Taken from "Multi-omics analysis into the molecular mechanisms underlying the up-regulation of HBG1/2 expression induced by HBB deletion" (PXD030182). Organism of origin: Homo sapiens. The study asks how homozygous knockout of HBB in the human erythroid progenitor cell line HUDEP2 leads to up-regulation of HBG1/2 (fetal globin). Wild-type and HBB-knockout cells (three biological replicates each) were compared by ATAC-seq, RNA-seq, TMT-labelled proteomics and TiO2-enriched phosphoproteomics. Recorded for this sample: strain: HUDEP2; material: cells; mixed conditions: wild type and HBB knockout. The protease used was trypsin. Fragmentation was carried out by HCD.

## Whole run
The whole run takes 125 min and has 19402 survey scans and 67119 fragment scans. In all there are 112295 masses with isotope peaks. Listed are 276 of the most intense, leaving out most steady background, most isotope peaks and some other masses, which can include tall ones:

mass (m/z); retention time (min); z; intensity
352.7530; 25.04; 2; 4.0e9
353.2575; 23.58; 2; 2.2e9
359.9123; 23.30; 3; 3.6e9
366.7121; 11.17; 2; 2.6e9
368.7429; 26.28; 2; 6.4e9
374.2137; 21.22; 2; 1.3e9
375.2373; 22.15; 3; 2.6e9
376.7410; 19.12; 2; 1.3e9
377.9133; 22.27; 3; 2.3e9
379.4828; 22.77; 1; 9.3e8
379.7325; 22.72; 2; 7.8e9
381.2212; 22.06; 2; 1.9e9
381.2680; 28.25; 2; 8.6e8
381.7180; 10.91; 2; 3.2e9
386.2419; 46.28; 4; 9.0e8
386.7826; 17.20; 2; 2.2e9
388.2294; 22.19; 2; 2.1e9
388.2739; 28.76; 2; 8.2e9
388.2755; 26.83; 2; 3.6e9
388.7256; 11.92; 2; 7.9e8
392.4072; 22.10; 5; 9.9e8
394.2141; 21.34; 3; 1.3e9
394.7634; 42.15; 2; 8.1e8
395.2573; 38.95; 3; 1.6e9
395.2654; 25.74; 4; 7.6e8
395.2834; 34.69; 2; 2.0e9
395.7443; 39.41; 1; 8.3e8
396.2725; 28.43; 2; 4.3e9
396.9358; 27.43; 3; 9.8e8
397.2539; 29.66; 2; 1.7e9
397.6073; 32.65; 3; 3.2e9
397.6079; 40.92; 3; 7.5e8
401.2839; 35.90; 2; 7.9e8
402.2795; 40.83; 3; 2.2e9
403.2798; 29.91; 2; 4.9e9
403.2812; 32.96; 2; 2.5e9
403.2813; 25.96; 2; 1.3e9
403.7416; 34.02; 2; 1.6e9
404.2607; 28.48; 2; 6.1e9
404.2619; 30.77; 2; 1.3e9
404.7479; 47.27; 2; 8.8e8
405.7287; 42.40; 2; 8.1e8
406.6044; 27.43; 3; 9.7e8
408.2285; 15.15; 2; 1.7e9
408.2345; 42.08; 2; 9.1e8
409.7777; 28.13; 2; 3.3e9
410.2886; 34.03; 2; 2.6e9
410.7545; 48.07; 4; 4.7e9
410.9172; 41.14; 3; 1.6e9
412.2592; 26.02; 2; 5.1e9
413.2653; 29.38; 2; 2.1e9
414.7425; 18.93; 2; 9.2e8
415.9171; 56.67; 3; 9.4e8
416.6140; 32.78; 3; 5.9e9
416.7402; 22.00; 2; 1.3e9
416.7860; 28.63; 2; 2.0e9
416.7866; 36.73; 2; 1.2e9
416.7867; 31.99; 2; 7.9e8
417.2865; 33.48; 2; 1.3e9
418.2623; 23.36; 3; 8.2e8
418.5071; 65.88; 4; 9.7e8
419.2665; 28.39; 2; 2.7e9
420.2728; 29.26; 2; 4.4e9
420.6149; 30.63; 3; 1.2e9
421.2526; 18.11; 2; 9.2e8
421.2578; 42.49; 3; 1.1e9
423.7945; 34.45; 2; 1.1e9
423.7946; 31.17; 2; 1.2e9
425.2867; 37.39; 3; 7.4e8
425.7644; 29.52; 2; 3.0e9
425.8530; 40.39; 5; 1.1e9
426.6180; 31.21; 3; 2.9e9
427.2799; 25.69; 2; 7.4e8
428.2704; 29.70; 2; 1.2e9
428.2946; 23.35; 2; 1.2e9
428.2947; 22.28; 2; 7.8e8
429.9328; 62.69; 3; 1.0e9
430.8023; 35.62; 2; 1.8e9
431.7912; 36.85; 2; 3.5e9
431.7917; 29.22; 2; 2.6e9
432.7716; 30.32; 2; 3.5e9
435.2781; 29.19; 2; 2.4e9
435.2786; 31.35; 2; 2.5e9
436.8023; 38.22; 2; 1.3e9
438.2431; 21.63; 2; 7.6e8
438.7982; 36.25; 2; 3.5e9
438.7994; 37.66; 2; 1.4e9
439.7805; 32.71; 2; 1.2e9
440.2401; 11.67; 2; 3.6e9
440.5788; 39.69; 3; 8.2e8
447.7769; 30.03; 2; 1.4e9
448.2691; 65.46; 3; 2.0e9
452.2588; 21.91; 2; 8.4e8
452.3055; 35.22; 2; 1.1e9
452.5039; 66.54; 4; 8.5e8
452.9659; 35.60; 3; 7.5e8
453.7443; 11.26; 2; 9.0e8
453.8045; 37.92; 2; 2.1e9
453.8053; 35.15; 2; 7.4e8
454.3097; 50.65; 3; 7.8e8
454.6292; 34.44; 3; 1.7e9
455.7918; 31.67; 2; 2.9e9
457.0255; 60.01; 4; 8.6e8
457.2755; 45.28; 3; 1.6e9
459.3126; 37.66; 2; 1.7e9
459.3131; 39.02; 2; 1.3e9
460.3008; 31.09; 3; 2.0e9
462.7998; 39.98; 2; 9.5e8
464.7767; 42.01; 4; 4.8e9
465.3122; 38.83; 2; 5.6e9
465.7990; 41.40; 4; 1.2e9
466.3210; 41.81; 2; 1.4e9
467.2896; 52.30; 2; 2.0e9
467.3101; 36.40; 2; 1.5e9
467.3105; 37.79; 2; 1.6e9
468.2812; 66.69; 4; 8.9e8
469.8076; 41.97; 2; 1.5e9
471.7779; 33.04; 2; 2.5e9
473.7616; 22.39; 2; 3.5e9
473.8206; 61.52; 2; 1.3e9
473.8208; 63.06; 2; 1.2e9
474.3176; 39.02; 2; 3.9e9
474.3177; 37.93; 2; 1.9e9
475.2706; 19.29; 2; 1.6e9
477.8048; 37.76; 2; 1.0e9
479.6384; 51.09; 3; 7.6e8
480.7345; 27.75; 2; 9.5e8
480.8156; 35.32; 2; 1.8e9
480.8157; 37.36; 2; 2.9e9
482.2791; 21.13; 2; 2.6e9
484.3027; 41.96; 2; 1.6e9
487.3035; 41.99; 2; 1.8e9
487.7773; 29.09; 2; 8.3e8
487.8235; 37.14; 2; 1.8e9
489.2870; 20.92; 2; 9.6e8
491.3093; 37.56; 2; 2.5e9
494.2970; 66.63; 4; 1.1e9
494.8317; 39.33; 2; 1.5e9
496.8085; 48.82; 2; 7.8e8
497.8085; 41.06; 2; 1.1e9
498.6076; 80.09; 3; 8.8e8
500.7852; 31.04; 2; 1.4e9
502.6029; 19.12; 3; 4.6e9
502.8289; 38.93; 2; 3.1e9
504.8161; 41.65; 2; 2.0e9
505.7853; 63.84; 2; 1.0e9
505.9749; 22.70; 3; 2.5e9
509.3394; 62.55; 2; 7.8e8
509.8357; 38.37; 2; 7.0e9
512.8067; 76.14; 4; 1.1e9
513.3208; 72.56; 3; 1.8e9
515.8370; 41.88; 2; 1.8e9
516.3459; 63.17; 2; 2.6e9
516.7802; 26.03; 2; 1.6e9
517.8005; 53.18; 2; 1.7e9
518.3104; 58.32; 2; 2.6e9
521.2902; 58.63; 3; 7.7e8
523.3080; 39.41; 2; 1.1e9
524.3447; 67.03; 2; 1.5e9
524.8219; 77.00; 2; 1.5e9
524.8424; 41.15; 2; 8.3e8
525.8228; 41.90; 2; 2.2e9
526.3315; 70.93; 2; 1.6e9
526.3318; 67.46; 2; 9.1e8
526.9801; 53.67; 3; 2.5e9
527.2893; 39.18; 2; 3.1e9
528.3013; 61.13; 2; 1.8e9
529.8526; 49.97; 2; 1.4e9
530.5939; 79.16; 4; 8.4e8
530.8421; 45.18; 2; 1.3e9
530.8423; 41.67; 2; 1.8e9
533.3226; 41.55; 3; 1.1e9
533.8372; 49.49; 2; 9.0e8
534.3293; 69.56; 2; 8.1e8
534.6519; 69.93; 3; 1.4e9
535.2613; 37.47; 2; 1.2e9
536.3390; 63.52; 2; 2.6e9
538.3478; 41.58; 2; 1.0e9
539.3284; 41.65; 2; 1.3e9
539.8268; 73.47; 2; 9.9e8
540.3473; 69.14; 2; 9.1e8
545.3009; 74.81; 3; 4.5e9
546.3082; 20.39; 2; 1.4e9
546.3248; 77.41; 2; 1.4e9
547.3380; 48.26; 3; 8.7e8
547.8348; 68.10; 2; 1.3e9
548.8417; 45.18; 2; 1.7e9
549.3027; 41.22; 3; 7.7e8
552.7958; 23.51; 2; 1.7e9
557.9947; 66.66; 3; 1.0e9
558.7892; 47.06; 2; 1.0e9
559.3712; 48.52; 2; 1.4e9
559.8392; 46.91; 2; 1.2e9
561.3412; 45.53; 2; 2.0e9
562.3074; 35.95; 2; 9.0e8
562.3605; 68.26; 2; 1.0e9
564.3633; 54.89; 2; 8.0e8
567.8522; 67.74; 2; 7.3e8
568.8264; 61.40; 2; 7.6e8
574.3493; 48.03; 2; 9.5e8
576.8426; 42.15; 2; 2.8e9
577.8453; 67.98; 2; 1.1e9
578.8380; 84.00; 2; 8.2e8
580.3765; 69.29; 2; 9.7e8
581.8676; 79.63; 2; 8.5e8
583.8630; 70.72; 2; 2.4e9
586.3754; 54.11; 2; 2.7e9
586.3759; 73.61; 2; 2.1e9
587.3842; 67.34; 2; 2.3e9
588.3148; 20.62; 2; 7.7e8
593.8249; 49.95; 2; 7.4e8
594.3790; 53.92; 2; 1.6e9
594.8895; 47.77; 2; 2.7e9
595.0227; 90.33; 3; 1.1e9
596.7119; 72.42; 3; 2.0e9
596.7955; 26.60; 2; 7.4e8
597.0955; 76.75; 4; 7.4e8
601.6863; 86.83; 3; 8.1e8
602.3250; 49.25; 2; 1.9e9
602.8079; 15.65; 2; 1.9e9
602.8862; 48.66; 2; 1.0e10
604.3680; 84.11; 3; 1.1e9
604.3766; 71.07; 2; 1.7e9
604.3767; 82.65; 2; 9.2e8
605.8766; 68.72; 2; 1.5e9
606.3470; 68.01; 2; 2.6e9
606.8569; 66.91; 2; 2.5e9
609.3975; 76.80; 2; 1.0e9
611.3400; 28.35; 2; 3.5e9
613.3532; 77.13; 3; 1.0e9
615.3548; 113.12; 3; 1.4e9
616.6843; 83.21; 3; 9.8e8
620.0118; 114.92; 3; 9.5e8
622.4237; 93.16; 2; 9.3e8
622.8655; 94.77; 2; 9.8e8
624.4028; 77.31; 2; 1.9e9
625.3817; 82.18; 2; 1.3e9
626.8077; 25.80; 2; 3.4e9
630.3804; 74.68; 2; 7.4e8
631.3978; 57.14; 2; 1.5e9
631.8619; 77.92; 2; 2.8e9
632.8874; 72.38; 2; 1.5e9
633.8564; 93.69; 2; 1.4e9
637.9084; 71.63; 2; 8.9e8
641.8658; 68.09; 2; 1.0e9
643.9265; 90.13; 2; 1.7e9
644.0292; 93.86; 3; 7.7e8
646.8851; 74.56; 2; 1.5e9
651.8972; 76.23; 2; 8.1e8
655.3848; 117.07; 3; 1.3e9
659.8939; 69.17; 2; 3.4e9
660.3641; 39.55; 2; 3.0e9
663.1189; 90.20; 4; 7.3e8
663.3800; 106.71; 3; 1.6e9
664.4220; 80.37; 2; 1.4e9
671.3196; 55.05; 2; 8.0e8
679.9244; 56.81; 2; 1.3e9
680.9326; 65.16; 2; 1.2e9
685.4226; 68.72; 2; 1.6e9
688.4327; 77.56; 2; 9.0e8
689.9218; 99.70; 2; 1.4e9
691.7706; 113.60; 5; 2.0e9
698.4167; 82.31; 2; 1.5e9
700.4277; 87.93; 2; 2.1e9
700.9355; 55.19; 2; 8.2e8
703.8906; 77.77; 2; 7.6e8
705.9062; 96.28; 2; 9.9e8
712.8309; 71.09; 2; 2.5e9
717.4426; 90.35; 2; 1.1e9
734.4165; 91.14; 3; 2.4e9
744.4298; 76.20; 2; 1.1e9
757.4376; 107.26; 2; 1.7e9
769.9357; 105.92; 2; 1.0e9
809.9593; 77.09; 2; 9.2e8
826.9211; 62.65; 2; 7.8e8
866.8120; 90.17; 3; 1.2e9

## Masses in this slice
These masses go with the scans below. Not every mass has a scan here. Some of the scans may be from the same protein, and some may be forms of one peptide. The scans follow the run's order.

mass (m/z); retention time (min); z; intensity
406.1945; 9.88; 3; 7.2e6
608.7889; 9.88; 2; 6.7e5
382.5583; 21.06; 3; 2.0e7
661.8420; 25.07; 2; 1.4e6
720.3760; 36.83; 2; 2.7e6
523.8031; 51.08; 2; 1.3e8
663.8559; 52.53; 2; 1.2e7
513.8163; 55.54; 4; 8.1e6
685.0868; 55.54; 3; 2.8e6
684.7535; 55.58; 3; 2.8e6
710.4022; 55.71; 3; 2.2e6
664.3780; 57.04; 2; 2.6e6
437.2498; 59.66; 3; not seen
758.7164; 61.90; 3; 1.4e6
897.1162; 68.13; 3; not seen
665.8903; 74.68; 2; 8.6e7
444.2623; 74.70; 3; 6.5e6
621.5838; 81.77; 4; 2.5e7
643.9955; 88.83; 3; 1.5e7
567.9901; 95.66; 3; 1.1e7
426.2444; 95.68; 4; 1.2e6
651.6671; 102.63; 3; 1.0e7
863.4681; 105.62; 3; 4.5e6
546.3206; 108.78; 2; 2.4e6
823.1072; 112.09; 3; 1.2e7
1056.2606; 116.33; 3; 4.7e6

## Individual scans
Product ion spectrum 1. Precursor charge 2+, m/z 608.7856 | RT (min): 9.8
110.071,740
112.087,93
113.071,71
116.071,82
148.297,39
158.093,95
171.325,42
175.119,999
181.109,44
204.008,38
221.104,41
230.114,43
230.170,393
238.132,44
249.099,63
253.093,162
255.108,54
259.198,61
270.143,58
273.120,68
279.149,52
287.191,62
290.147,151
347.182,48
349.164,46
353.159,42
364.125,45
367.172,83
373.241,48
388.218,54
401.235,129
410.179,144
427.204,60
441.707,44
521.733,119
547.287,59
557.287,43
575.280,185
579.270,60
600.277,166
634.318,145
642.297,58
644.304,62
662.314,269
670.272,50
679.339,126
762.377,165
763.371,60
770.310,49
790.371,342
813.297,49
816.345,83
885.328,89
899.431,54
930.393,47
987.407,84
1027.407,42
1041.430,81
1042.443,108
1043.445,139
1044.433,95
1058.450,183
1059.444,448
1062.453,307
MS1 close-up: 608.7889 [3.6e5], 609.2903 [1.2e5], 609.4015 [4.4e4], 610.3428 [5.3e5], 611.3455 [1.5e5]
Fragment assignments: 175.119 = y1 | 290.147 = y2 | 427.204 = y3 | 642.297 = y5 | 816.345 = y6 | 930.393 = y7 | 287.191 = b1 | 401.235 = b2 | 575.280 = b3 | 662.314 = b4 | 790.371 = b5 | 521.733 = b7++ | 158.093 = y1-NH3 | 273.120 = y2-NH3 | 410.179 = y3-NH3 | 644.304 = b4-H2O | 259.198 = a1 | 373.241 = a2 | 547.287 = a3 | 634.318 = a4 | 762.377 = a5 | 600.277 = precursor-NH3++ | 253.093 = internal HD | 353.159 = internal SQH | 110.071 = Imm-H | 112.087 = Imm-R-NH3 | 230.170 = intact tag
First choice: [+229.1629]-GNC[+71.0371]SQHDR
Match probability: 0.90
Protein: Protein pelota homolog (PELO, Q9BRX2)

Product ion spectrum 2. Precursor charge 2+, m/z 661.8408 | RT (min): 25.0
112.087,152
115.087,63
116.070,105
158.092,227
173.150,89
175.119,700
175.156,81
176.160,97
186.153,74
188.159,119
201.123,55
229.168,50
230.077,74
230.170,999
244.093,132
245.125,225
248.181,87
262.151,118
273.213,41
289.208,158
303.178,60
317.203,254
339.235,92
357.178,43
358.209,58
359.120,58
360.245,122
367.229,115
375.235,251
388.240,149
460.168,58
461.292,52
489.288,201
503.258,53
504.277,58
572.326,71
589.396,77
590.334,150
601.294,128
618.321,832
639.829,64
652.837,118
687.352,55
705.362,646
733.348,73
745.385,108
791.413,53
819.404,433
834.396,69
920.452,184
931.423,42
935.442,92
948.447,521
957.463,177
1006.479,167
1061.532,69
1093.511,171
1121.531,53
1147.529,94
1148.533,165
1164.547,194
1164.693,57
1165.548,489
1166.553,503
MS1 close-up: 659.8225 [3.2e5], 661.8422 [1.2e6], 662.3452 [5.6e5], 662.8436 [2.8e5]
Fragment assignments: 175.119 = y1 | 262.151 = y2 | 375.235 = y3 | 504.277 = y4 | 618.321 = y5 | 733.348 = y6 | 834.396 = y7 | 935.442 = y8 | 1006.479 = y9 | 317.203 = b1 | 388.240 = b2 | 489.288 = b3 | 590.334 = b4 | 705.362 = b5 | 819.404 = b6 | 948.447 = b7 | 1061.532 = b8 | 158.092 = y1-NH3 | 245.125 = y2-NH3 | 358.209 = y3-NH3 | 601.294 = y5-NH3 | 572.326 = b4-H2O | 687.352 = b5-H2O | 931.423 = b7-NH3 | 289.208 = a1 | 360.245 = a2 | 461.292 = a3 | 791.413 = a6 | 920.452 = a7 | 652.837 = precursor-H2O++ | 201.123 = internal IS | 230.077 = internal DN | 244.093 = internal NE | 357.178 = internal NEI | 359.120 = internal DNE | 460.168 = internal TDNE | 112.087 = Imm-R-NH3 | 230.170 = intact tag
First choice: (+229.16)-SATTDNEISR
Match probability: 0.99
Protein: Vezatin (VEZT, Q9HBM0)

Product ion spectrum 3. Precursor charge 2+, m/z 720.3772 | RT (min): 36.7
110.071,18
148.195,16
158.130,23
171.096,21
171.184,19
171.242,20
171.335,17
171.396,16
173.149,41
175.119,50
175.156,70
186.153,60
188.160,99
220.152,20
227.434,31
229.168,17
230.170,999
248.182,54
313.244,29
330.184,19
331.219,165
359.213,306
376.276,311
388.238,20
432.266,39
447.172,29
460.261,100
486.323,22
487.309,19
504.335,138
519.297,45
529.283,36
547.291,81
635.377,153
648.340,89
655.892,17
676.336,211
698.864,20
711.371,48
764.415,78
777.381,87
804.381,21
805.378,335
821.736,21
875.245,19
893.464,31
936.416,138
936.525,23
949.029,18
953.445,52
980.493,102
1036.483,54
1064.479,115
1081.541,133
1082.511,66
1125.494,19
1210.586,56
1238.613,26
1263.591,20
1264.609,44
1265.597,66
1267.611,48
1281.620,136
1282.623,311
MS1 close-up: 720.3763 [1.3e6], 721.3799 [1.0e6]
Fragment assignments: 376.276 = y1 | 504.335 = y2 | 635.377 = y3 | 764.415 = y4 | 893.464 = y5 | 980.493 = y6 | 1081.541 = y7 | 359.213 = b1 | 460.261 = b2 | 547.291 = b3 | 676.336 = b4 | 805.378 = b5 | 936.416 = b6 | 1064.479 = b7 | 486.323 = y2-H2O | 487.309 = y2-NH3 | 529.283 = b3-H2O | 331.219 = a1 | 432.266 = a2 | 519.297 = a3 | 648.340 = a4 | 777.381 = a5 | 1036.483 = a7 | 711.371 = precursor-H2O++ | 447.172 = internal TSEE | 230.170 = intact tag
First choice: (+229.16)-ETSEEMQK(+229.16)
Match probability: 0.99
Protein: Serine/threonine-protein kinase Nek1 (NEK1, Q96PY6)

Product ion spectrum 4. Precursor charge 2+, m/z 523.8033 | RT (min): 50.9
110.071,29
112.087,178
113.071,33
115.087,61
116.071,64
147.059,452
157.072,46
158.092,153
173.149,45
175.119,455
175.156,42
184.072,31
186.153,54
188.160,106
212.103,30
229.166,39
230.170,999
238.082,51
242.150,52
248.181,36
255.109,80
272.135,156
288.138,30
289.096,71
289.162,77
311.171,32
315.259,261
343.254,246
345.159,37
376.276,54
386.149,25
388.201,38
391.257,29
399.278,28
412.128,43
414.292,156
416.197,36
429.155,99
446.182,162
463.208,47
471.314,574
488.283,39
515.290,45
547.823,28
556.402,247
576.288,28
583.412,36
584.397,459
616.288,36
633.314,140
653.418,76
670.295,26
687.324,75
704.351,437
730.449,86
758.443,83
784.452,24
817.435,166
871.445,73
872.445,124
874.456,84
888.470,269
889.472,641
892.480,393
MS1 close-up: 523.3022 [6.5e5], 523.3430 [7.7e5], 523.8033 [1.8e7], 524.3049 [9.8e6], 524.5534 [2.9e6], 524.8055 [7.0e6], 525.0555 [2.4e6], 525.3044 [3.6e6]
Fragment assignments: 175.119 = y1 | 289.162 = y2 | 463.208 = y3 | 576.288 = y4 | 633.314 = y5 | 704.351 = y6 | 343.254 = b1 | 414.292 = b2 | 471.314 = b3 | 584.397 = b4 | 758.443 = b5 | 158.092 = y1-NH3 | 272.135 = y2-NH3 | 446.182 = y3-NH3 | 616.288 = y5-NH3 | 687.324 = y6-NH3 | 315.259 = a1 | 556.402 = a4 | 730.449 = a5 | 515.290 = precursor-NH3++ | 242.150 = internal AGL | 288.138 = internal LC[+71.0371] | 289.096 = internal C[+71.0371]N | 345.159 = internal GLC[+71.0371] | 416.197 = internal AGLC[+71.0371] | 112.087 = Imm-R-NH3 | 230.170 = intact tag
First choice: [+229.1629]-IAGLC[+71.0371]NR
Match probability: 0.90
Protein: Sodium/potassium-transporting ATPase subunit alpha-1 (ATP1A1, P05023) (or a close relative)

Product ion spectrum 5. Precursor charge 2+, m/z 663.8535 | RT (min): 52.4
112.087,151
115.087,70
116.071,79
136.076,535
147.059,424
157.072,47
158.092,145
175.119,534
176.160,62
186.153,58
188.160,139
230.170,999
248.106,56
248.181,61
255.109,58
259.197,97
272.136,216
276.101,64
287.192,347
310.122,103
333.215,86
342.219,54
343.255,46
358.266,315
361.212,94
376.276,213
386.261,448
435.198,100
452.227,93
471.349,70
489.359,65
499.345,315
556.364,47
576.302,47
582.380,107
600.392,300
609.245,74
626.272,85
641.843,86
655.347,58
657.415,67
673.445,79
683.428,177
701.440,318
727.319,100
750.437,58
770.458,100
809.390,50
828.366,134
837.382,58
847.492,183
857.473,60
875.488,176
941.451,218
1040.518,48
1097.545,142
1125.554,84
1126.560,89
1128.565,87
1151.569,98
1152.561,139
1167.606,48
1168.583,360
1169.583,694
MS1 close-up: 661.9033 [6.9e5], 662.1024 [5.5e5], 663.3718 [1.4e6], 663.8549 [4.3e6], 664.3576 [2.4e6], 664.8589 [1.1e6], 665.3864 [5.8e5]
Fragment assignments: 175.119 = y1 | 452.227 = y3 | 626.272 = y4 | 727.319 = y5 | 828.366 = y6 | 941.451 = y7 | 1040.518 = y8 | 287.192 = b1 | 386.261 = b2 | 499.345 = b3 | 600.392 = b4 | 701.440 = b5 | 875.488 = b6 | 158.092 = y1-NH3 | 272.136 = y2-NH3 | 435.198 = y3-NH3 | 609.245 = y4-NH3 | 582.380 = b4-H2O | 683.428 = b5-H2O | 857.473 = b6-H2O | 259.197 = a1 | 358.266 = a2 | 471.349 = a3 | 673.445 = a5 | 847.492 = a6 | 655.347 = precursor-NH3++ | 248.106 = internal TC[+71.0371]-CO | 276.101 = internal TC[+71.0371] | 112.087 = Imm-R-NH3 | 136.076 = Imm-Y | 230.170 = intact tag
First choice: [+229.1629]-GVLTTC[+71.0371]YNR
Match probability: 0.90
Protein: EARP and GARP complex-interacting protein 1 (EIPR1, Q53HC9)

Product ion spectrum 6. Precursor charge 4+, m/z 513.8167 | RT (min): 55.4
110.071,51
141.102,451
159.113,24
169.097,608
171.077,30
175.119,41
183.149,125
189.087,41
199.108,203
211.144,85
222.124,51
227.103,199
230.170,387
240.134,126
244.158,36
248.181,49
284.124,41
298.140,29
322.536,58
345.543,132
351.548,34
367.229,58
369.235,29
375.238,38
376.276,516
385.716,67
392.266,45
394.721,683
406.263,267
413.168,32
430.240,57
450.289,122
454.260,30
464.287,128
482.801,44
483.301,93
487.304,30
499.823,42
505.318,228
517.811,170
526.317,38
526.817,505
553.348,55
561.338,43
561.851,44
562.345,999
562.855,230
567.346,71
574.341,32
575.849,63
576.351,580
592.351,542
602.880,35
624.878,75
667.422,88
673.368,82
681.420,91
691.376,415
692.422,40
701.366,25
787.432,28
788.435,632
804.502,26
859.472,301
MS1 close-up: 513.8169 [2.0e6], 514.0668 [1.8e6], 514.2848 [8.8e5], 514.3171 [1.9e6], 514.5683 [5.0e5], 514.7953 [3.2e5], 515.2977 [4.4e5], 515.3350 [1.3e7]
Fragment assignments: 376.276 = y1 | 505.318 = y2 | 592.351 = y3 | 804.502 = y5 | 367.229 = b1 | 454.260 = b2 | 406.263 = b3++ | 483.301 = b5++ | 322.536 = b5+++ | 526.817 = b6++ | 351.548 = b6+++ | 576.351 = b7++ | 624.878 = b8++ | 681.420 = b9++ | 487.304 = y2-H2O | 244.158 = y2-H2O++ | 574.341 = y3-H2O | 517.811 = b6-H2O++ | 567.346 = b7-H2O++ | 110.071 = Imm-H | 230.170 = intact tag
First choice: (+229.16)-HSK(+229.16)PGSVPLVSEK(+229.16)
Match probability: 0.99
Protein: DDB1- and CUL4-associated factor 13 (DCAF13, Q9NV06)

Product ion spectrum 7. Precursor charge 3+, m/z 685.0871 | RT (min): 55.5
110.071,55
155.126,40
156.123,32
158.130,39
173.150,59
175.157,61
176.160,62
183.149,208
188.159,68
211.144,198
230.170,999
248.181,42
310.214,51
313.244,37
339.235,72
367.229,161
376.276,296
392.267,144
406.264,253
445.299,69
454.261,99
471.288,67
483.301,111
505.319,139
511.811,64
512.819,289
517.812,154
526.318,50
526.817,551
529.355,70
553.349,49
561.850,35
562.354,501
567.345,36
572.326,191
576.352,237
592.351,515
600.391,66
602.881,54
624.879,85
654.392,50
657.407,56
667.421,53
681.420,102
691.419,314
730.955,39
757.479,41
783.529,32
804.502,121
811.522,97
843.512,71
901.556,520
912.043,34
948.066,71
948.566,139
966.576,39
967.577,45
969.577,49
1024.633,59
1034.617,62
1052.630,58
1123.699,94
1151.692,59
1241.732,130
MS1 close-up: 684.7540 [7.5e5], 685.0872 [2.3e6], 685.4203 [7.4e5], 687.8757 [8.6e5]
Fragment assignments: 376.276 = y1 | 505.319 = y2 | 592.351 = y3 | 691.419 = y4 | 804.502 = y5 | 901.556 = y6 | 1241.732 = y10 | 843.512 = y12++ | 367.229 = b1 | 454.261 = b2 | 811.522 = b3 | 406.264 = b3++ | 483.301 = b5++ | 1052.630 = b6 | 526.817 = b6++ | 1151.692 = b7 | 576.352 = b7++ | 624.879 = b8++ | 681.420 = b9++ | 730.955 = b10++ | 948.566 = b5-NH3 | 1034.617 = b6-H2O | 517.812 = b6-H2O++ | 567.345 = b7-H2O++ | 339.235 = a1 | 783.529 = a3 | 1024.633 = a6 | 1123.699 = a7 | 183.149 = internal PL-CO | 211.144 = internal PL | 310.214 = internal VPL | 445.299 = internal SK(+229.16) | 110.071 = Imm-H | 230.170 = intact tag
First choice: (+229.16)-HSK(+229.16)PGSVPLVSEK(+229.16) as its M+1 isotope
Match probability: 0.99
Protein: DDB1- and CUL4-associated factor 13 (DCAF13, Q9NV06)

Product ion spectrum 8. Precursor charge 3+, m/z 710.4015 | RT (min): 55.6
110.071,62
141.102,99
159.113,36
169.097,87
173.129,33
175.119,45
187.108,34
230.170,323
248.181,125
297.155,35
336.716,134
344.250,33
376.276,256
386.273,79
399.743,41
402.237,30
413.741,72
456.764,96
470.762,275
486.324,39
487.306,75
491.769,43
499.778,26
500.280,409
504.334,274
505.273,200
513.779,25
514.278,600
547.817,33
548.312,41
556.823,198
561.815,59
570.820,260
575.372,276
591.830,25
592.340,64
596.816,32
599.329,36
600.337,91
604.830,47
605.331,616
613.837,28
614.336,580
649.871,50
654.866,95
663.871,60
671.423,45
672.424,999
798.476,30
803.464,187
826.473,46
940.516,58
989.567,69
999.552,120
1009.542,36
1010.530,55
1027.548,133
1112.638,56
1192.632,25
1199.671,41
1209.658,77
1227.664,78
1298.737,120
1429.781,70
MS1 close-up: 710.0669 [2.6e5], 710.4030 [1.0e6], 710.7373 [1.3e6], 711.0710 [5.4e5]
Fragment assignments: 376.276 = y1 | 504.334 = y2 | 575.372 = y3 | 672.424 = y4 | 336.716 = y4++ | 803.464 = y5 | 402.237 = y5++ | 989.567 = y7 | 386.273 = b1 | 826.473 = b6 | 413.741 = b6++ | 940.516 = b7 | 470.762 = b7++ | 1027.548 = b8 | 514.278 = b8++ | 570.820 = b9++ | 1227.664 = b10 | 614.336 = b10++ | 663.871 = b11++ | 486.324 = y2-H2O | 487.306 = y2-NH3 | 1009.542 = b8-H2O | 1010.530 = b8-NH3 | 505.273 = b8-H2O++ | 561.815 = b9-H2O++ | 1209.658 = b10-H2O | 605.331 = b10-H2O++ | 654.866 = b11-H2O++ | 798.476 = a6 | 999.552 = a8 | 1199.671 = a10 | 141.102 = internal PA-CO | 159.113 = internal SV-CO | 169.097 = internal PA | 187.108 = internal SV | 297.155 = internal PAQ | 230.170 = intact tag
First choice: (+229.16)-RPASGQNSISVMPAQK(+229.16)
Match probability: 0.99
Protein: Serine/threonine-protein kinase Nek1 (NEK1, Q96PY6)

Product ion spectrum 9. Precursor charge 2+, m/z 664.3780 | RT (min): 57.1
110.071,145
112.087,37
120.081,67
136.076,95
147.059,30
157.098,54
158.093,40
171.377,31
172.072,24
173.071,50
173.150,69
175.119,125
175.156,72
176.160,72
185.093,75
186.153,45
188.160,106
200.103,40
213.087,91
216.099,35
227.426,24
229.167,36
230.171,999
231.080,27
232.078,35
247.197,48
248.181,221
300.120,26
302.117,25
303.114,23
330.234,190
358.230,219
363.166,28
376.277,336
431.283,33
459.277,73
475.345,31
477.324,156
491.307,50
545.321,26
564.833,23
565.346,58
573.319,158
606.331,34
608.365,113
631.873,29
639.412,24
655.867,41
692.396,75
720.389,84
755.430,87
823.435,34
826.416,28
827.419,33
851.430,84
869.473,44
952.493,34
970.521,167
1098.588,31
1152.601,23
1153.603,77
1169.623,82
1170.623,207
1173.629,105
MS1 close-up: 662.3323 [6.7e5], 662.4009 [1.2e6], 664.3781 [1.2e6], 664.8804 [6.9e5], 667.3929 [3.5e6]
Fragment assignments: 376.277 = y1 | 477.324 = y2 | 608.365 = y3 | 755.430 = y4 | 869.473 = y5 | 970.521 = y6 | 358.230 = b1 | 459.277 = b2 | 573.319 = b3 | 720.389 = b4 | 851.430 = b5 | 330.234 = a1 | 431.283 = a2 | 545.321 = a3 | 692.396 = a4 | 823.435 = a5 | 655.867 = precursor-NH3++ | 363.166 = internal TNF | 120.081 = Imm-F | 230.171 = intact tag
First choice: (+229.16)-QTNFMTK(+229.16)
Match probability: 0.99
Protein: Tyrosine--tRNA ligase, cytoplasmic (YARS1, P54577)

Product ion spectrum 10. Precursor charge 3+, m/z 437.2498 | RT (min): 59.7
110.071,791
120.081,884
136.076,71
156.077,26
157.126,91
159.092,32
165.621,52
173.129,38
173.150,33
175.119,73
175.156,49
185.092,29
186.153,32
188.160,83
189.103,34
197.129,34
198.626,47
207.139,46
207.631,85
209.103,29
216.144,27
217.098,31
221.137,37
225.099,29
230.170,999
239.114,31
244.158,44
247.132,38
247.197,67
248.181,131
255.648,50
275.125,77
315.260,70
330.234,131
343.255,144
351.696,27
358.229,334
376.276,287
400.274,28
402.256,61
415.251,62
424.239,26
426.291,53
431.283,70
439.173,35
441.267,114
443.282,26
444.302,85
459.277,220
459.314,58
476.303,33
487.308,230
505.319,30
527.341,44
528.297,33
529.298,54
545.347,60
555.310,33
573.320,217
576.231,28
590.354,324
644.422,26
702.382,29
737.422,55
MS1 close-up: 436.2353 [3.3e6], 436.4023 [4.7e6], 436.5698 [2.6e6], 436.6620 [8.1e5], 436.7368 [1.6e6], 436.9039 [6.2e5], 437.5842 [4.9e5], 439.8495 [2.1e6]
Fragment assignments: no assignments
First choice: unassigned

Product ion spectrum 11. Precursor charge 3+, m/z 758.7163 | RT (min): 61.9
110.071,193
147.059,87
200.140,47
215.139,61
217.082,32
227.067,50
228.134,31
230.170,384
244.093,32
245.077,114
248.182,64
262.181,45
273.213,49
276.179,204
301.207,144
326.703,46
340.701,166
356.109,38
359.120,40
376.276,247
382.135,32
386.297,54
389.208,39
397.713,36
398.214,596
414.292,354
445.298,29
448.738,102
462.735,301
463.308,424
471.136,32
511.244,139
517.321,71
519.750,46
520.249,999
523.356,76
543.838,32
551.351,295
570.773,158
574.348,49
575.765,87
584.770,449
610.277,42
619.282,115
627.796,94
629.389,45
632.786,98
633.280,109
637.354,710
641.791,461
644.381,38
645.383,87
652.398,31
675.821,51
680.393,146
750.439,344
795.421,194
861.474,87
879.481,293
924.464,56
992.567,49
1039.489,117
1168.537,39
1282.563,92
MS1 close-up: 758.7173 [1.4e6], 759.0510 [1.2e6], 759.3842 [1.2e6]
Fragment assignments: 376.276 = y1 | 463.308 = y2 | 637.354 = y3 | 750.439 = y4 | 879.481 = y5 | 992.567 = y6 | 301.207 = b1 | 414.292 = b2 | 551.351 = b3 | 276.179 = b3++ | 680.393 = b4 | 340.701 = b4++ | 795.421 = b5 | 398.214 = b5++ | 924.464 = b6 | 462.735 = b6++ | 1039.489 = b7 | 520.249 = b7++ | 1168.537 = b8 | 584.770 = b8++ | 641.791 = b9++ | 445.298 = y2-H2O | 861.474 = y5-H2O | 389.208 = b5-H2O++ | 511.244 = b7-H2O++ | 575.765 = b8-H2O++ | 632.786 = b9-H2O++ | 633.280 = b9-NH3++ | 273.213 = a1 | 386.297 = a2 | 523.356 = a3 | 652.398 = a4 | 200.140 = internal NI-CO | 217.082 = internal ED-CO | 227.067 = internal ED-H2O | 228.134 = internal NI | 244.093 = internal EN | 245.077 = internal ED | 359.120 = internal DEN | 382.135 = internal HED | 110.071 = Imm-H | 230.170 = intact tag
First choice: [+229.1629]-AIHEDEDENIEIC[+71.0371]SK[+229.1629]
Match probability: 0.90
Protein: Serine/threonine-protein kinase Nek1 (NEK1, Q96PY6)

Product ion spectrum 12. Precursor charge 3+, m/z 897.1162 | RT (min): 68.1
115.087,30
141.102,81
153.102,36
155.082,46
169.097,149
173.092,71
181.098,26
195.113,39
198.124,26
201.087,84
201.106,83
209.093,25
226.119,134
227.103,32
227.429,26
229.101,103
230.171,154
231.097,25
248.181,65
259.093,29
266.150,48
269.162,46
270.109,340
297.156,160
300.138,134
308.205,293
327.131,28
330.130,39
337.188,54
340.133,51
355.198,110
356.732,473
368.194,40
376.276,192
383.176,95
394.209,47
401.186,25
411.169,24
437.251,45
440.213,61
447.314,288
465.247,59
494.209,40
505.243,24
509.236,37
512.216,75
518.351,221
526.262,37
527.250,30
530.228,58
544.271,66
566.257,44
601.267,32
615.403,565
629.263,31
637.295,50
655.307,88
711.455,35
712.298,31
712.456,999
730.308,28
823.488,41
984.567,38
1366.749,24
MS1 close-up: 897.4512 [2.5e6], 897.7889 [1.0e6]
Fragment assignments: 376.276 = y1 | 447.314 = y2 | 518.351 = y3 | 615.403 = y4 | 308.205 = y4++ | 712.456 = y5 | 356.732 = y5++ | 984.567 = y8 | 1366.749 = y12 | 201.087 = b2 | 330.130 = b3 | 629.263 = b6 | 730.308 = b7 | 823.488 = y6-NH3 | 712.298 = b7-H2O | 173.092 = a2 | 601.267 = a6 | 141.102 = internal PA-CO | 155.082 = internal PG | 169.097 = internal PA | 195.113 = internal PP | 198.124 = internal QP-CO | 201.106 = internal PM-CO | 209.093 = internal EP-H2O | 226.119 = internal QP | 227.103 = internal EP | 229.101 = internal PM | 231.097 = internal TE | 259.093 = internal EE | 266.150 = internal PAP | 270.109 = internal PGD | 297.156 = internal APAG | 300.138 = internal PMA | 337.188 = internal PAPA | 394.209 = internal QPPA | 401.186 = internal PMAT | 440.213 = internal PGDLG | 465.247 = internal PAPAGA | 527.250 = internal PGDLGS | 530.228 = internal PMATE | 230.171 = intact tag
First choice: AEEPMATEPAPAGAPGDLGSQPPAAK(+229.16)
Match probability: 0.90
Protein: Clustered mitochondria protein homolog (CLUH, O75153)

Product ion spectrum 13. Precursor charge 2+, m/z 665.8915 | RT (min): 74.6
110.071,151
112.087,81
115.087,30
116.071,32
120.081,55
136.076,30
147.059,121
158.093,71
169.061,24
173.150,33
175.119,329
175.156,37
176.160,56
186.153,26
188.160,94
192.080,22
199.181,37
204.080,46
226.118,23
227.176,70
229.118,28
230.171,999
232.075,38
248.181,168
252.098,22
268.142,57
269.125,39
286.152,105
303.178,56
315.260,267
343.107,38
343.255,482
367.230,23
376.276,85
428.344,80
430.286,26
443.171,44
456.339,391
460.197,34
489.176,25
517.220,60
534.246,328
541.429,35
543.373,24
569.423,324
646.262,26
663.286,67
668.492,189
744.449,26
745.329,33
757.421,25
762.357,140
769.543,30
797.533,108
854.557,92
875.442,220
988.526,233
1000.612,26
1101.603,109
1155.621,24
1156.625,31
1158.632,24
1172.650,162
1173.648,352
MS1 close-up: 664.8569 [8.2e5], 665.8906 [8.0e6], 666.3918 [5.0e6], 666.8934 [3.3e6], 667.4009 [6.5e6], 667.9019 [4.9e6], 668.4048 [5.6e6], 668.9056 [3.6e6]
Fragment assignments: 175.119 = y1 | 303.178 = y2 | 534.246 = y4 | 663.286 = y5 | 762.357 = y6 | 875.442 = y7 | 988.526 = y8 | 343.255 = b1 | 456.339 = b2 | 569.423 = b3 | 668.492 = b4 | 797.533 = b5 | 854.557 = b6 | 158.093 = y1-NH3 | 286.152 = y2-NH3 | 460.197 = y3-NH3 | 517.220 = y4-NH3 | 646.262 = y5-NH3 | 745.329 = y6-NH3 | 315.260 = a1 | 428.344 = a2 | 541.429 = a3 | 769.543 = a5 | 199.181 = internal II-CO | 204.080 = internal GC[+71.0371]-CO | 227.176 = internal II | 229.118 = internal VE | 232.075 = internal GC[+71.0371] | 489.176 = internal EGC[+71.0371]Q | 112.087 = Imm-R-NH3 | 230.171 = intact tag
First choice: [+229.1629]-LIIVEGC[+71.0371]QR
Match probability: 0.90
Protein: Sodium/potassium-transporting ATPase subunit alpha-1 (ATP1A1, P05023) (or a close relative)

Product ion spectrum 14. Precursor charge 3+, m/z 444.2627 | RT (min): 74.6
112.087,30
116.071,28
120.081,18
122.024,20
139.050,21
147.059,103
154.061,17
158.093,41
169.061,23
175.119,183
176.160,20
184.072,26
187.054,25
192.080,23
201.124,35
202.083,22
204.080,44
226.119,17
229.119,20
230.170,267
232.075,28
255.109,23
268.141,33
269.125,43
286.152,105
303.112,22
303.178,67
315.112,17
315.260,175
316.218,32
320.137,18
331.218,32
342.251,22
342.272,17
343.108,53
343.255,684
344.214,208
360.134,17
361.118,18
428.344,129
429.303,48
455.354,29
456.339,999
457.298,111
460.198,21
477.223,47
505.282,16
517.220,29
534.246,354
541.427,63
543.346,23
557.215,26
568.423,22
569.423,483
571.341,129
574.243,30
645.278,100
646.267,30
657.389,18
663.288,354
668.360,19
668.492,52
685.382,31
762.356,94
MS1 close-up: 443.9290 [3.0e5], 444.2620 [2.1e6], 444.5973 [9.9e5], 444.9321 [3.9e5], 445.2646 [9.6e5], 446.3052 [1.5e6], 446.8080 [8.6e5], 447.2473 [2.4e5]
The same neutral mass as scan 13, in a different charge state and at about the same time. Shared peaks include scan 13's b2, b3, b4, y1, y2, y4, y5 and y6.
Fragment assignments: 175.119 = y1 | 303.178 = y2 | 477.223 = y3 | 534.246 = y4 | 663.288 = y5 | 762.356 = y6 | 343.255 = b1 | 456.339 = b2 | 569.423 = b3 | 668.492 = b4 | 158.093 = y1-NH3 | 286.152 = y2-NH3 | 460.198 = y3-NH3 | 517.220 = y4-NH3 | 645.278 = y5-H2O | 646.267 = y5-NH3 | 315.260 = a1 | 428.344 = a2 | 541.427 = a3 | 201.124 = internal VE-CO | 204.080 = internal GC[+71.0371]-CO | 229.119 = internal VE | 232.075 = internal GC[+71.0371] | 303.112 = internal C[+71.0371]Q | 343.108 = internal EGC[+71.0371]-H2O | 360.134 = internal GC[+71.0371]Q | 361.118 = internal EGC[+71.0371] | 112.087 = Imm-R-NH3 | 230.170 = intact tag
First choice: [+229.1629]-LIIVEGC[+71.0371]QR
Match probability: 0.90
Protein: Sodium/potassium-transporting ATPase subunit alpha-1 (ATP1A1, P05023) (or a close relative)

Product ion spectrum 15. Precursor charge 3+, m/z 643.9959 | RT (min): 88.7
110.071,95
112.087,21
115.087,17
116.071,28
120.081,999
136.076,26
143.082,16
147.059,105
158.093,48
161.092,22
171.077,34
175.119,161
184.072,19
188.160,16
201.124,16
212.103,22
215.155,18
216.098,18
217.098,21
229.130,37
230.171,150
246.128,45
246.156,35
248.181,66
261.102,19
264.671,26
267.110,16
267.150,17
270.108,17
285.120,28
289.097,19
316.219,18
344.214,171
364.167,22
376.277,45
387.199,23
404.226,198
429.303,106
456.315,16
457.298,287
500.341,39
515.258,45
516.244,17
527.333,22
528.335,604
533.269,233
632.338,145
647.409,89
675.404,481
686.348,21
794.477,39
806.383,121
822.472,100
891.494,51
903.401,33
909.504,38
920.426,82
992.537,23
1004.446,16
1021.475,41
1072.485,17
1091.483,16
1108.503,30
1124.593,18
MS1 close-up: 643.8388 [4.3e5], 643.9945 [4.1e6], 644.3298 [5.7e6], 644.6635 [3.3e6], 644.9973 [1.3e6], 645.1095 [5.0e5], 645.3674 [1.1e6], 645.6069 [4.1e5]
Fragment assignments: 175.119 = y1 | 246.156 = y2 | 404.226 = y4 | 533.269 = y5 | 632.338 = y6 | 806.383 = y7 | 920.426 = y8 | 1021.475 = y9 | 1108.503 = y10 | 344.214 = b1 | 457.298 = b2 | 528.335 = b3 | 675.404 = b4 | 822.472 = b5 | 909.504 = b6 | 1124.593 = b8 | 158.093 = y1-NH3 | 229.130 = y2-NH3 | 387.199 = y4-NH3 | 515.258 = y5-H2O | 516.244 = y5-NH3 | 903.401 = y8-NH3 | 1004.446 = y9-NH3 | 1091.483 = y10-NH3 | 891.494 = b6-H2O | 992.537 = b7-H2O | 316.219 = a1 | 429.303 = a2 | 500.341 = a3 | 647.409 = a4 | 794.477 = a5 | 216.098 = internal TN | 261.102 = internal NC[+71.0371]-CO | 289.097 = internal NC[+71.0371] | 112.087 = Imm-R-NH3 | 120.081 = Imm-F | 230.171 = intact tag
First choice: [+229.1629]-NIAFFSTNC[+71.0371]VEGTAR
Match probability: 0.90
Protein: Sodium/potassium-transporting ATPase subunit alpha-1 (ATP1A1, P05023)

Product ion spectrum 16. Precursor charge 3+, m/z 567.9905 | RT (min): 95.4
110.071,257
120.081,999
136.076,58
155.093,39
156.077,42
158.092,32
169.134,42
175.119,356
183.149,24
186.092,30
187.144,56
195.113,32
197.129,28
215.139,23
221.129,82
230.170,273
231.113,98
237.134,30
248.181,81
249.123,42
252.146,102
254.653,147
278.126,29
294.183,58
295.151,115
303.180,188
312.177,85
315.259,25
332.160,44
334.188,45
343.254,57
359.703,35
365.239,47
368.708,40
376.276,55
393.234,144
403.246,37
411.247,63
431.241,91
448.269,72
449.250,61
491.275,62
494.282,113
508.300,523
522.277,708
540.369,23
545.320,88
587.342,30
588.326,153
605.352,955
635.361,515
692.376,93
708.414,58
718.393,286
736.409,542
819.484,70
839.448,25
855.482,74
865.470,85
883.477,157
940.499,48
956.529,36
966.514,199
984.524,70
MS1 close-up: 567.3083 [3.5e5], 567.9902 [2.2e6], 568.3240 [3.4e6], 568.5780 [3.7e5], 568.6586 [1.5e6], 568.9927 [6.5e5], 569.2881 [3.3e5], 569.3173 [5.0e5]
Fragment assignments: 175.119 = y1 | 312.177 = y2 | 411.247 = y3 | 508.300 = y4 | 254.653 = y4++ | 605.352 = y5 | 303.180 = y5++ | 819.484 = y7 | 393.234 = b1 | 522.277 = b2 | 635.361 = b3 | 736.409 = b4 | 883.477 = b5 | 984.524 = b6 | 158.092 = y1-NH3 | 295.151 = y2-NH3 | 491.275 = y4-NH3 | 588.326 = y5-NH3 | 718.393 = b4-H2O | 865.470 = b5-H2O | 966.514 = b6-H2O | 365.239 = a1 | 494.282 = a2 | 708.414 = a4 | 855.482 = a5 | 956.529 = a6 | 169.134 = internal PV-CO | 187.144 = internal IT-CO | 195.113 = internal PP | 197.129 = internal PV | 215.139 = internal IT | 221.129 = internal TF-CO | 231.113 = internal TF-H2O | 237.134 = internal VH | 249.123 = internal TF | 294.183 = internal PPV | 334.188 = internal PVH | 431.241 = internal PPVH | 110.071 = Imm-H | 120.081 = Imm-F | 136.076 = Imm-Y | 230.170 = intact tag
First choice: (+229.16)-YEITFTLPPVHR
Match probability: 0.99
Protein: Adipose-secreted signaling protein (ADISSP, Q9GZN8)

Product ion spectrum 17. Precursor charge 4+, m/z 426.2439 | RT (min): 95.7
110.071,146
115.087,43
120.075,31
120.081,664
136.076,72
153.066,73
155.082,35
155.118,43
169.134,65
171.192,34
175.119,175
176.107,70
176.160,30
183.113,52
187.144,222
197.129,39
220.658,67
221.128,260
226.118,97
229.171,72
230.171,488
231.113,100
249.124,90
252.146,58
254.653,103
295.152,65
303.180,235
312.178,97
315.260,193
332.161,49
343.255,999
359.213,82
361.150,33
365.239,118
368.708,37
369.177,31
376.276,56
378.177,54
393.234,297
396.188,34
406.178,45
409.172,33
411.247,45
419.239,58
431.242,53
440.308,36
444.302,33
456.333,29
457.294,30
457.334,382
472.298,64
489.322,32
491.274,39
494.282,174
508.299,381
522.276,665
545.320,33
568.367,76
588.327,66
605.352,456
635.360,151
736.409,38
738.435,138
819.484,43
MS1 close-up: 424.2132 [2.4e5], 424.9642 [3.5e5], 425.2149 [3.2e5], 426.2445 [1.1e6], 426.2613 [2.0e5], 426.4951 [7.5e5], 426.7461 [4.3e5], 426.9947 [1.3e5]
Same neutral mass as scan 16, in a different charge state and at about the same time. The peaks in common include that scan's y1, y2, y3, y4, y4++, y5, y5++ and y7.
Fragment assignments: 175.119 = y1 | 312.178 = y2 | 411.247 = y3 | 508.299 = y4 | 254.653 = y4++ | 605.352 = y5 | 303.180 = y5++ | 819.484 = y7 | 393.234 = b1 | 522.276 = b2 | 635.360 = b3 | 736.409 = b4 | 295.152 = y2-NH3 | 491.274 = y4-NH3 | 588.327 = y5-NH3 | 365.239 = a1 | 494.282 = a2 | 169.134 = internal PV-CO | 197.129 = internal PV | 221.128 = internal TF-CO | 231.113 = internal TF-H2O | 249.124 = internal TF | 431.242 = internal PPVH | 110.071 = Imm-H | 120.081 = Imm-F | 136.076 = Imm-Y | 230.171 = intact tag
First choice: (+229.16)-YEITFTLPPVHR
Match probability: 0.99
Protein: Adipose-secreted signaling protein (ADISSP, Q9GZN8)

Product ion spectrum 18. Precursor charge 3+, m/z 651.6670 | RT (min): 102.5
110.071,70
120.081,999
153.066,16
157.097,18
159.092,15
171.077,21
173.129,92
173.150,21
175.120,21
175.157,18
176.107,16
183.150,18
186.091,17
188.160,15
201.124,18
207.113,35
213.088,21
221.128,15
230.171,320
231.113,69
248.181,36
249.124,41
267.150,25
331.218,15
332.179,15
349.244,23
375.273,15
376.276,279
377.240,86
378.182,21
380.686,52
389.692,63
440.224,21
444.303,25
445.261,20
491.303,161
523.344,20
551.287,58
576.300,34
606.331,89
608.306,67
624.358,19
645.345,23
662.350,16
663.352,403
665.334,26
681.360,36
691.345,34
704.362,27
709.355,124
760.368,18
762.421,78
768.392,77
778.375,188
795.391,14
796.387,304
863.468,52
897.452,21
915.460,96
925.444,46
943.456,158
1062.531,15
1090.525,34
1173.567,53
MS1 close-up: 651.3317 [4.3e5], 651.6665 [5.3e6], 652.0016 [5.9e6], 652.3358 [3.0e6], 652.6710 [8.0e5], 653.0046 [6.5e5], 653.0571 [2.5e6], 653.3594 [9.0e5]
Fragment assignments: 376.276 = y1 | 491.303 = y2 | 606.331 = y3 | 663.352 = y4 | 332.179 = y4++ | 762.421 = y5 | 863.468 = y6 | 377.240 = b1 | 551.287 = b2 | 608.306 = b3 | 709.355 = b4 | 796.387 = b5 | 943.456 = b6 | 1090.525 = b7 | 645.345 = y4-H2O | 691.345 = b4-H2O | 778.375 = b5-H2O | 925.444 = b6-H2O | 1173.567 = b8-H2O | 349.244 = a1 | 681.360 = a4 | 768.392 = a5 | 915.460 = a6 | 1062.531 = a7 | 157.097 = internal VG | 173.129 = internal TV-CO | 201.124 = internal TV | 221.128 = internal FT-CO | 231.113 = internal FT-H2O | 249.124 = internal FT | 120.081 = Imm-F | 230.171 = intact tag
First choice: [+229.1629]-FC[+71.0371]GTSFFTVGDDK[+229.1629]
Match probability: 0.90
Protein: DDB1- and CUL4-associated factor 13 (DCAF13, Q9NV06)

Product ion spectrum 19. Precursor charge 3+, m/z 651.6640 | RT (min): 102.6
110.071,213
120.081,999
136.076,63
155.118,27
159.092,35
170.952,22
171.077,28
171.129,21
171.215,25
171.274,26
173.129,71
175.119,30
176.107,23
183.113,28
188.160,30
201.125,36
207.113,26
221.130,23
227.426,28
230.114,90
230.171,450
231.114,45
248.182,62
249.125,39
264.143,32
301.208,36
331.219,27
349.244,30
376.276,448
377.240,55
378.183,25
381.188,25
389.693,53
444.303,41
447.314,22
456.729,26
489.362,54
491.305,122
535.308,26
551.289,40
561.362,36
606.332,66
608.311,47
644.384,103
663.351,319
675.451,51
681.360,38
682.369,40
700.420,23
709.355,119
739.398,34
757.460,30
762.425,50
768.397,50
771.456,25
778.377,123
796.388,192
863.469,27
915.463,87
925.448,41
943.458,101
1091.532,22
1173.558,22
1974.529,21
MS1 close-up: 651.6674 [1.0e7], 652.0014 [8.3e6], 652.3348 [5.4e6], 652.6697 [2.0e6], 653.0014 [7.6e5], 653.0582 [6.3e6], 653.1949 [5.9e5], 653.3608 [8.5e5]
The same precursor as scan 18 and at about the same time. Recurring here: scan 18's b5, b6, y1, y2, y3, y4, y5 and y6.
Fragment assignments: 376.276 = y1 | 491.305 = y2 | 606.332 = y3 | 663.351 = y4 | 762.425 = y5 | 863.469 = y6 | 377.240 = b1 | 551.289 = b2 | 608.311 = b3 | 709.355 = b4 | 796.388 = b5 | 943.458 = b6 | 778.377 = b5-H2O | 925.448 = b6-H2O | 1173.558 = b8-H2O | 349.244 = a1 | 681.360 = a4 | 768.397 = a5 | 915.463 = a6 | 173.129 = internal TV-CO | 183.113 = internal TV-H2O | 201.125 = internal TV | 221.130 = internal FT-CO | 231.114 = internal FT-H2O | 249.125 = internal FT | 120.081 = Imm-F | 230.171 = intact tag
First choice: [+229.1629]-FC[+71.0371]GTSFFTVGDDK[+229.1629]
Match probability: 0.90
Protein: DDB1- and CUL4-associated factor 13 (DCAF13, Q9NV06)

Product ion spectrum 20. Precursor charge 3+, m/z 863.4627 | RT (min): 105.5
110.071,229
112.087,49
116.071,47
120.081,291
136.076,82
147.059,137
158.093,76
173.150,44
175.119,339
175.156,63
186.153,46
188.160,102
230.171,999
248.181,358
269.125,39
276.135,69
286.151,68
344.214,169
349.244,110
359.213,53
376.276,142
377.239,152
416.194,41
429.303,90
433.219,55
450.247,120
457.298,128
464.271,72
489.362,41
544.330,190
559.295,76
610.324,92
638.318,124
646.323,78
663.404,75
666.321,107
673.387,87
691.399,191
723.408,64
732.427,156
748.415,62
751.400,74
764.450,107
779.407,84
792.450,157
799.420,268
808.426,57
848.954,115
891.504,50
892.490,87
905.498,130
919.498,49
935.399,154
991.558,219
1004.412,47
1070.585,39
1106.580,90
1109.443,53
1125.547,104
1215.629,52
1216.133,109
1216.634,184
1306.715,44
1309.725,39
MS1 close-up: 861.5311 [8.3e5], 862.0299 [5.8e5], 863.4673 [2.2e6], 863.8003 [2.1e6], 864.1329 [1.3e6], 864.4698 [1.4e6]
Fragment assignments: 175.119 = y1 | 450.247 = y3 | 666.321 = y5 | 779.407 = y6 | 892.490 = y7 | 991.558 = y8 | 1106.580 = y9 | 732.427 = y10++ | 919.498 = y14++ | 377.239 = b1 | 464.271 = b2 | 638.318 = b3 | 751.400 = b4 | 808.426 = b5 | 1125.547 = b8 | 799.420 = b10++ | 848.954 = b11++ | 905.498 = b12++ | 158.093 = y1-NH3 | 286.151 = y2-NH3 | 433.219 = y3-NH3 | 349.244 = a1 | 610.324 = a3 | 723.408 = a4 | 112.087 = Imm-R-NH3 | 120.081 = Imm-F | 230.171 = intact tag
First choice: [+229.1629]-FSC[+71.0371]LGTTDK[+229.1629]DVLISEFQR
Match probability: 0.90
Protein: Protein ILRUN (ILRUN, Q9H6K1)

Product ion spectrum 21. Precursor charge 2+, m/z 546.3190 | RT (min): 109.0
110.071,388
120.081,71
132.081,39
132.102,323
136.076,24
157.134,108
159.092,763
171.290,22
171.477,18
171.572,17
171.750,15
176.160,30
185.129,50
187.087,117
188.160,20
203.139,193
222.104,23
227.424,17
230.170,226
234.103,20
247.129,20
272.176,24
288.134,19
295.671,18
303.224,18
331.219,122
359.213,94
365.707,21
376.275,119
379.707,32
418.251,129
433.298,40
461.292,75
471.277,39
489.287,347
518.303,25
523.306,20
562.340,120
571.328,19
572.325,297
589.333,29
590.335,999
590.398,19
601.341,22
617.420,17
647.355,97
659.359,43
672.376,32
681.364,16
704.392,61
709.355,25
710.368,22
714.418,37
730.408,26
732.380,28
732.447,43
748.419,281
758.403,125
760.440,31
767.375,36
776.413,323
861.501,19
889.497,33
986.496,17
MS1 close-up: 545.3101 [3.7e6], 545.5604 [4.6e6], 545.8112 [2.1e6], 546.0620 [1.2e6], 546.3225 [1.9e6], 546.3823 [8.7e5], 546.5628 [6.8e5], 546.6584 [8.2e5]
Fragment assignments: 132.102 = y1 | 203.139 = y2 | 331.219 = b1 | 418.251 = b2 | 489.287 = b3 | 590.335 = b4 | 776.413 = b5 | 889.497 = b6 | 185.129 = y2-H2O | 471.277 = b3-H2O | 572.325 = b4-H2O | 758.403 = b5-H2O | 303.224 = a1 | 461.292 = a3 | 562.340 = a4 | 748.419 = a5 | 861.501 = a6 | 288.134 = internal TW | 159.092 = Imm-W | 230.170 = intact tag
First choice: (+229.16)-TSATWLAL
Match probability: 0.99
Protein: Sodium/potassium-transporting ATPase subunit alpha-1 (ATP1A1, P05023)

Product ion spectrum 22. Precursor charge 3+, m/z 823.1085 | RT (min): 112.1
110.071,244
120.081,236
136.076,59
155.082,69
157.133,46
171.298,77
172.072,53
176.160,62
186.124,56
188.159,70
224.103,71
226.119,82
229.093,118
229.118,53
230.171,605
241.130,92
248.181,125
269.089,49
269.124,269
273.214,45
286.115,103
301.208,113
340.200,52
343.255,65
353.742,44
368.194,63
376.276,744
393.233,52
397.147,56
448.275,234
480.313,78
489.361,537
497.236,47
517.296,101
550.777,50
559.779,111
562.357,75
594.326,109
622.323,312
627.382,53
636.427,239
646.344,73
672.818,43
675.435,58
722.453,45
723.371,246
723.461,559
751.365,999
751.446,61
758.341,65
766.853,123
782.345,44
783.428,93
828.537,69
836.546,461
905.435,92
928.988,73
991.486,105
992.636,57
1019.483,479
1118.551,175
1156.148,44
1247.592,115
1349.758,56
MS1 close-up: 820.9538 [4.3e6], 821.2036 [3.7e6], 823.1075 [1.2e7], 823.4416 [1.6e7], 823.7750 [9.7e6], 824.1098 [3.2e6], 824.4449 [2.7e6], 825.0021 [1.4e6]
Fragment assignments: 376.276 = y1 | 489.361 = y2 | 636.427 = y3 | 723.461 = y4 | 836.546 = y5 | 992.636 = y7 | 1349.758 = y10 | 301.208 = b1 | 448.275 = b2 | 622.323 = b3 | 751.365 = b4 | 905.435 = b6 | 1019.483 = b7 | 1118.551 = b8 | 1247.592 = b9 | 273.214 = a1 | 594.326 = a3 | 723.371 = a4 | 991.486 = a7 | 155.082 = internal PG | 172.072 = internal GN | 229.093 = internal NN | 229.118 = internal VE | 269.124 = internal PGN | 286.115 = internal NNG | 368.194 = internal PGNV | 497.236 = internal PGNVE | 120.081 = Imm-F | 230.171 = intact tag
First choice: [+229.1629]-AFC[+71.0371]EPGNVENNGVLSFIK[+229.1629]
Match probability: 0.90
Protein: Tyrosine--tRNA ligase, cytoplasmic (YARS1, P54577)

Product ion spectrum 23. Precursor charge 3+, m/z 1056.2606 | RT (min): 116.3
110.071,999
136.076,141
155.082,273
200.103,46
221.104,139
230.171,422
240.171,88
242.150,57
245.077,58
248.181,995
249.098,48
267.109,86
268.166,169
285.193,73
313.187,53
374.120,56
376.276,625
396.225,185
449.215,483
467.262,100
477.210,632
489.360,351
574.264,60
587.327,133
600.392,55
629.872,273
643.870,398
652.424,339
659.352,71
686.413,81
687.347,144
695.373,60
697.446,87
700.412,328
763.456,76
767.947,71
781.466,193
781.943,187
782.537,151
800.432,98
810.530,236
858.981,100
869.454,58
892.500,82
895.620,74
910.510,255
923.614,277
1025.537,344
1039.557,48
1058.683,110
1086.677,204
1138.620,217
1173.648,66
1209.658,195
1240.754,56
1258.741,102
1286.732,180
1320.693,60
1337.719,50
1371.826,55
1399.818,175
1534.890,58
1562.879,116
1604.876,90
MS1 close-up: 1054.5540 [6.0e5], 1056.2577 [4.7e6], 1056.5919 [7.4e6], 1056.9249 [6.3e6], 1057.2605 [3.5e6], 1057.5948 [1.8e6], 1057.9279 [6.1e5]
Fragment assignments: 376.276 = y1 | 489.360 = y2 | 652.424 = y3 | 781.466 = y4 | 910.510 = y5 | 1025.537 = y6 | 1138.620 = y7 | 1209.658 = y8 | 1337.719 = y9 | 1604.876 = y12 | 1173.648 = b9 | 587.327 = b9++ | 1286.732 = b10 | 643.870 = b10++ | 1399.818 = b11 | 700.412 = b11++ | 1562.879 = b12 | 781.943 = b12++ | 858.981 = b14++ | 763.456 = y4-H2O | 892.500 = y5-H2O | 1320.693 = y9-NH3 | 1258.741 = a10 | 1371.826 = a11 | 1534.890 = a12 | 155.082 = internal PG | 200.103 = internal QA | 242.150 = internal LQ | 245.077 = internal DE | 249.098 = internal EH-H2O | 267.109 = internal EH | 268.166 = internal PGL | 313.187 = internal LQA | 374.120 = internal DEE | 396.225 = internal PGLQ | 467.262 = internal PGLQA | 110.071 = Imm-H | 136.076 = Imm-Y | 230.171 = intact tag
First choice: (+229.16)-Q(-17.03)VEHPLLSGLLYPGLQALDEEYLK(+229.16)
Match probability: 0.35
Protein: Tyrosine--tRNA ligase, cytoplasmic (YARS1, P54577), if the peptide is right

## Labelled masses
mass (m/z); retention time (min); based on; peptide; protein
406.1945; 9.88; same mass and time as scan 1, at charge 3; [+229.1629]-GNC[+71.0371]SQHDR; PELO
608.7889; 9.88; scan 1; [+229.1629]-GNC[+71.0371]SQHDR; PELO
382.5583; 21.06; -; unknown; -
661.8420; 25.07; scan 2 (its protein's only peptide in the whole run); (+229.16)-SATTDNEISR; VEZT (rests on one peptide)
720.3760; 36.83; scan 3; (+229.16)-ETSEEMQK(+229.16); NEK1
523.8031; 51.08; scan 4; [+229.1629]-IAGLC[+71.0371]NR; ATP1A1 (or a close relative)
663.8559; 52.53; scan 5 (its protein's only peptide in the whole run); [+229.1629]-GVLTTC[+71.0371]YNR; EIPR1 (rests on one peptide)
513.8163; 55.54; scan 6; (+229.16)-HSK(+229.16)PGSVPLVSEK(+229.16); DCAF13
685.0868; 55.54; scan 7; (+229.16)-HSK(+229.16)PGSVPLVSEK(+229.16) as its M+1 isotope; DCAF13
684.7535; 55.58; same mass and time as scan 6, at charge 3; (+229.16)-HSK(+229.16)PGSVPLVSEK(+229.16); DCAF13
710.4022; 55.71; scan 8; (+229.16)-RPASGQNSISVMPAQK(+229.16); NEK1
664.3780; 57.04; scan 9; (+229.16)-QTNFMTK(+229.16); YARS1
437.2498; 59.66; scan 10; unknown; -
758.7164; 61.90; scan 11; [+229.1629]-AIHEDEDENIEIC[+71.0371]SK[+229.1629]; NEK1
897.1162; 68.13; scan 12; AEEPMATEPAPAGAPGDLGSQPPAAK(+229.16); CLUH
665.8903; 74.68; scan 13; [+229.1629]-LIIVEGC[+71.0371]QR; ATP1A1 (or a close relative)
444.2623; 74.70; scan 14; [+229.1629]-LIIVEGC[+71.0371]QR; ATP1A1 (or a close relative)
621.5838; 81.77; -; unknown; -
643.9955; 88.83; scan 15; [+229.1629]-NIAFFSTNC[+71.0371]VEGTAR; ATP1A1
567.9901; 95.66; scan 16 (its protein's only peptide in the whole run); (+229.16)-YEITFTLPPVHR; ADISSP (rests on one peptide)
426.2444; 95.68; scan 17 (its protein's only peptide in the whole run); (+229.16)-YEITFTLPPVHR; ADISSP (rests on one peptide)
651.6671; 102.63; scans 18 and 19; [+229.1629]-FC[+71.0371]GTSFFTVGDDK[+229.1629]; DCAF13
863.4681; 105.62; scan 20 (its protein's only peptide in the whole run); [+229.1629]-FSC[+71.0371]LGTTDK[+229.1629]DVLISEFQR; ILRUN (rests on one peptide)
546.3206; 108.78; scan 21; (+229.16)-TSATWLAL; ATP1A1
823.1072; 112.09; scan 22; [+229.1629]-AFC[+71.0371]EPGNVENNGVLSFIK[+229.1629]; YARS1
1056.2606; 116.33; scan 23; (+229.16)-Q(-17.03)VEHPLLSGLLYPGLQALDEEYLK(+229.16) (only a guess); YARS1, if the peptide is right

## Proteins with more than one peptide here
- Scans 3, 8 and 11: 3 peptides of Serine/threonine-protein kinase Nek1 (NEK1, Q96PY6). These scans cover residues 292-307, 694-701 and 1211-1225 of its 1258 residues.
- Scans 4, 13, 14, 15 and 21: 4 peptides of Sodium/potassium-transporting ATPase subunit alpha-1 (ATP1A1, P05023). These scans cover residues 241-255, 414-421, 424-430 and 699-707 of its 1023 residues. 2 of the peptides could also come from a close relative.
- Scans 6, 7, 18 and 19: 2 peptides of DDB1- and CUL4-associated factor 13 (DCAF13, Q9NV06). These scans cover residues 119-131 and 424-436 of its 445 residues.
- Scans 9 and 22: 2 peptides of Tyrosine--tRNA ligase, cytoplasmic (YARS1, P54577). These scans cover residues 248-265 and 507-513 of its 528 residues. Scan 23 may belong here too.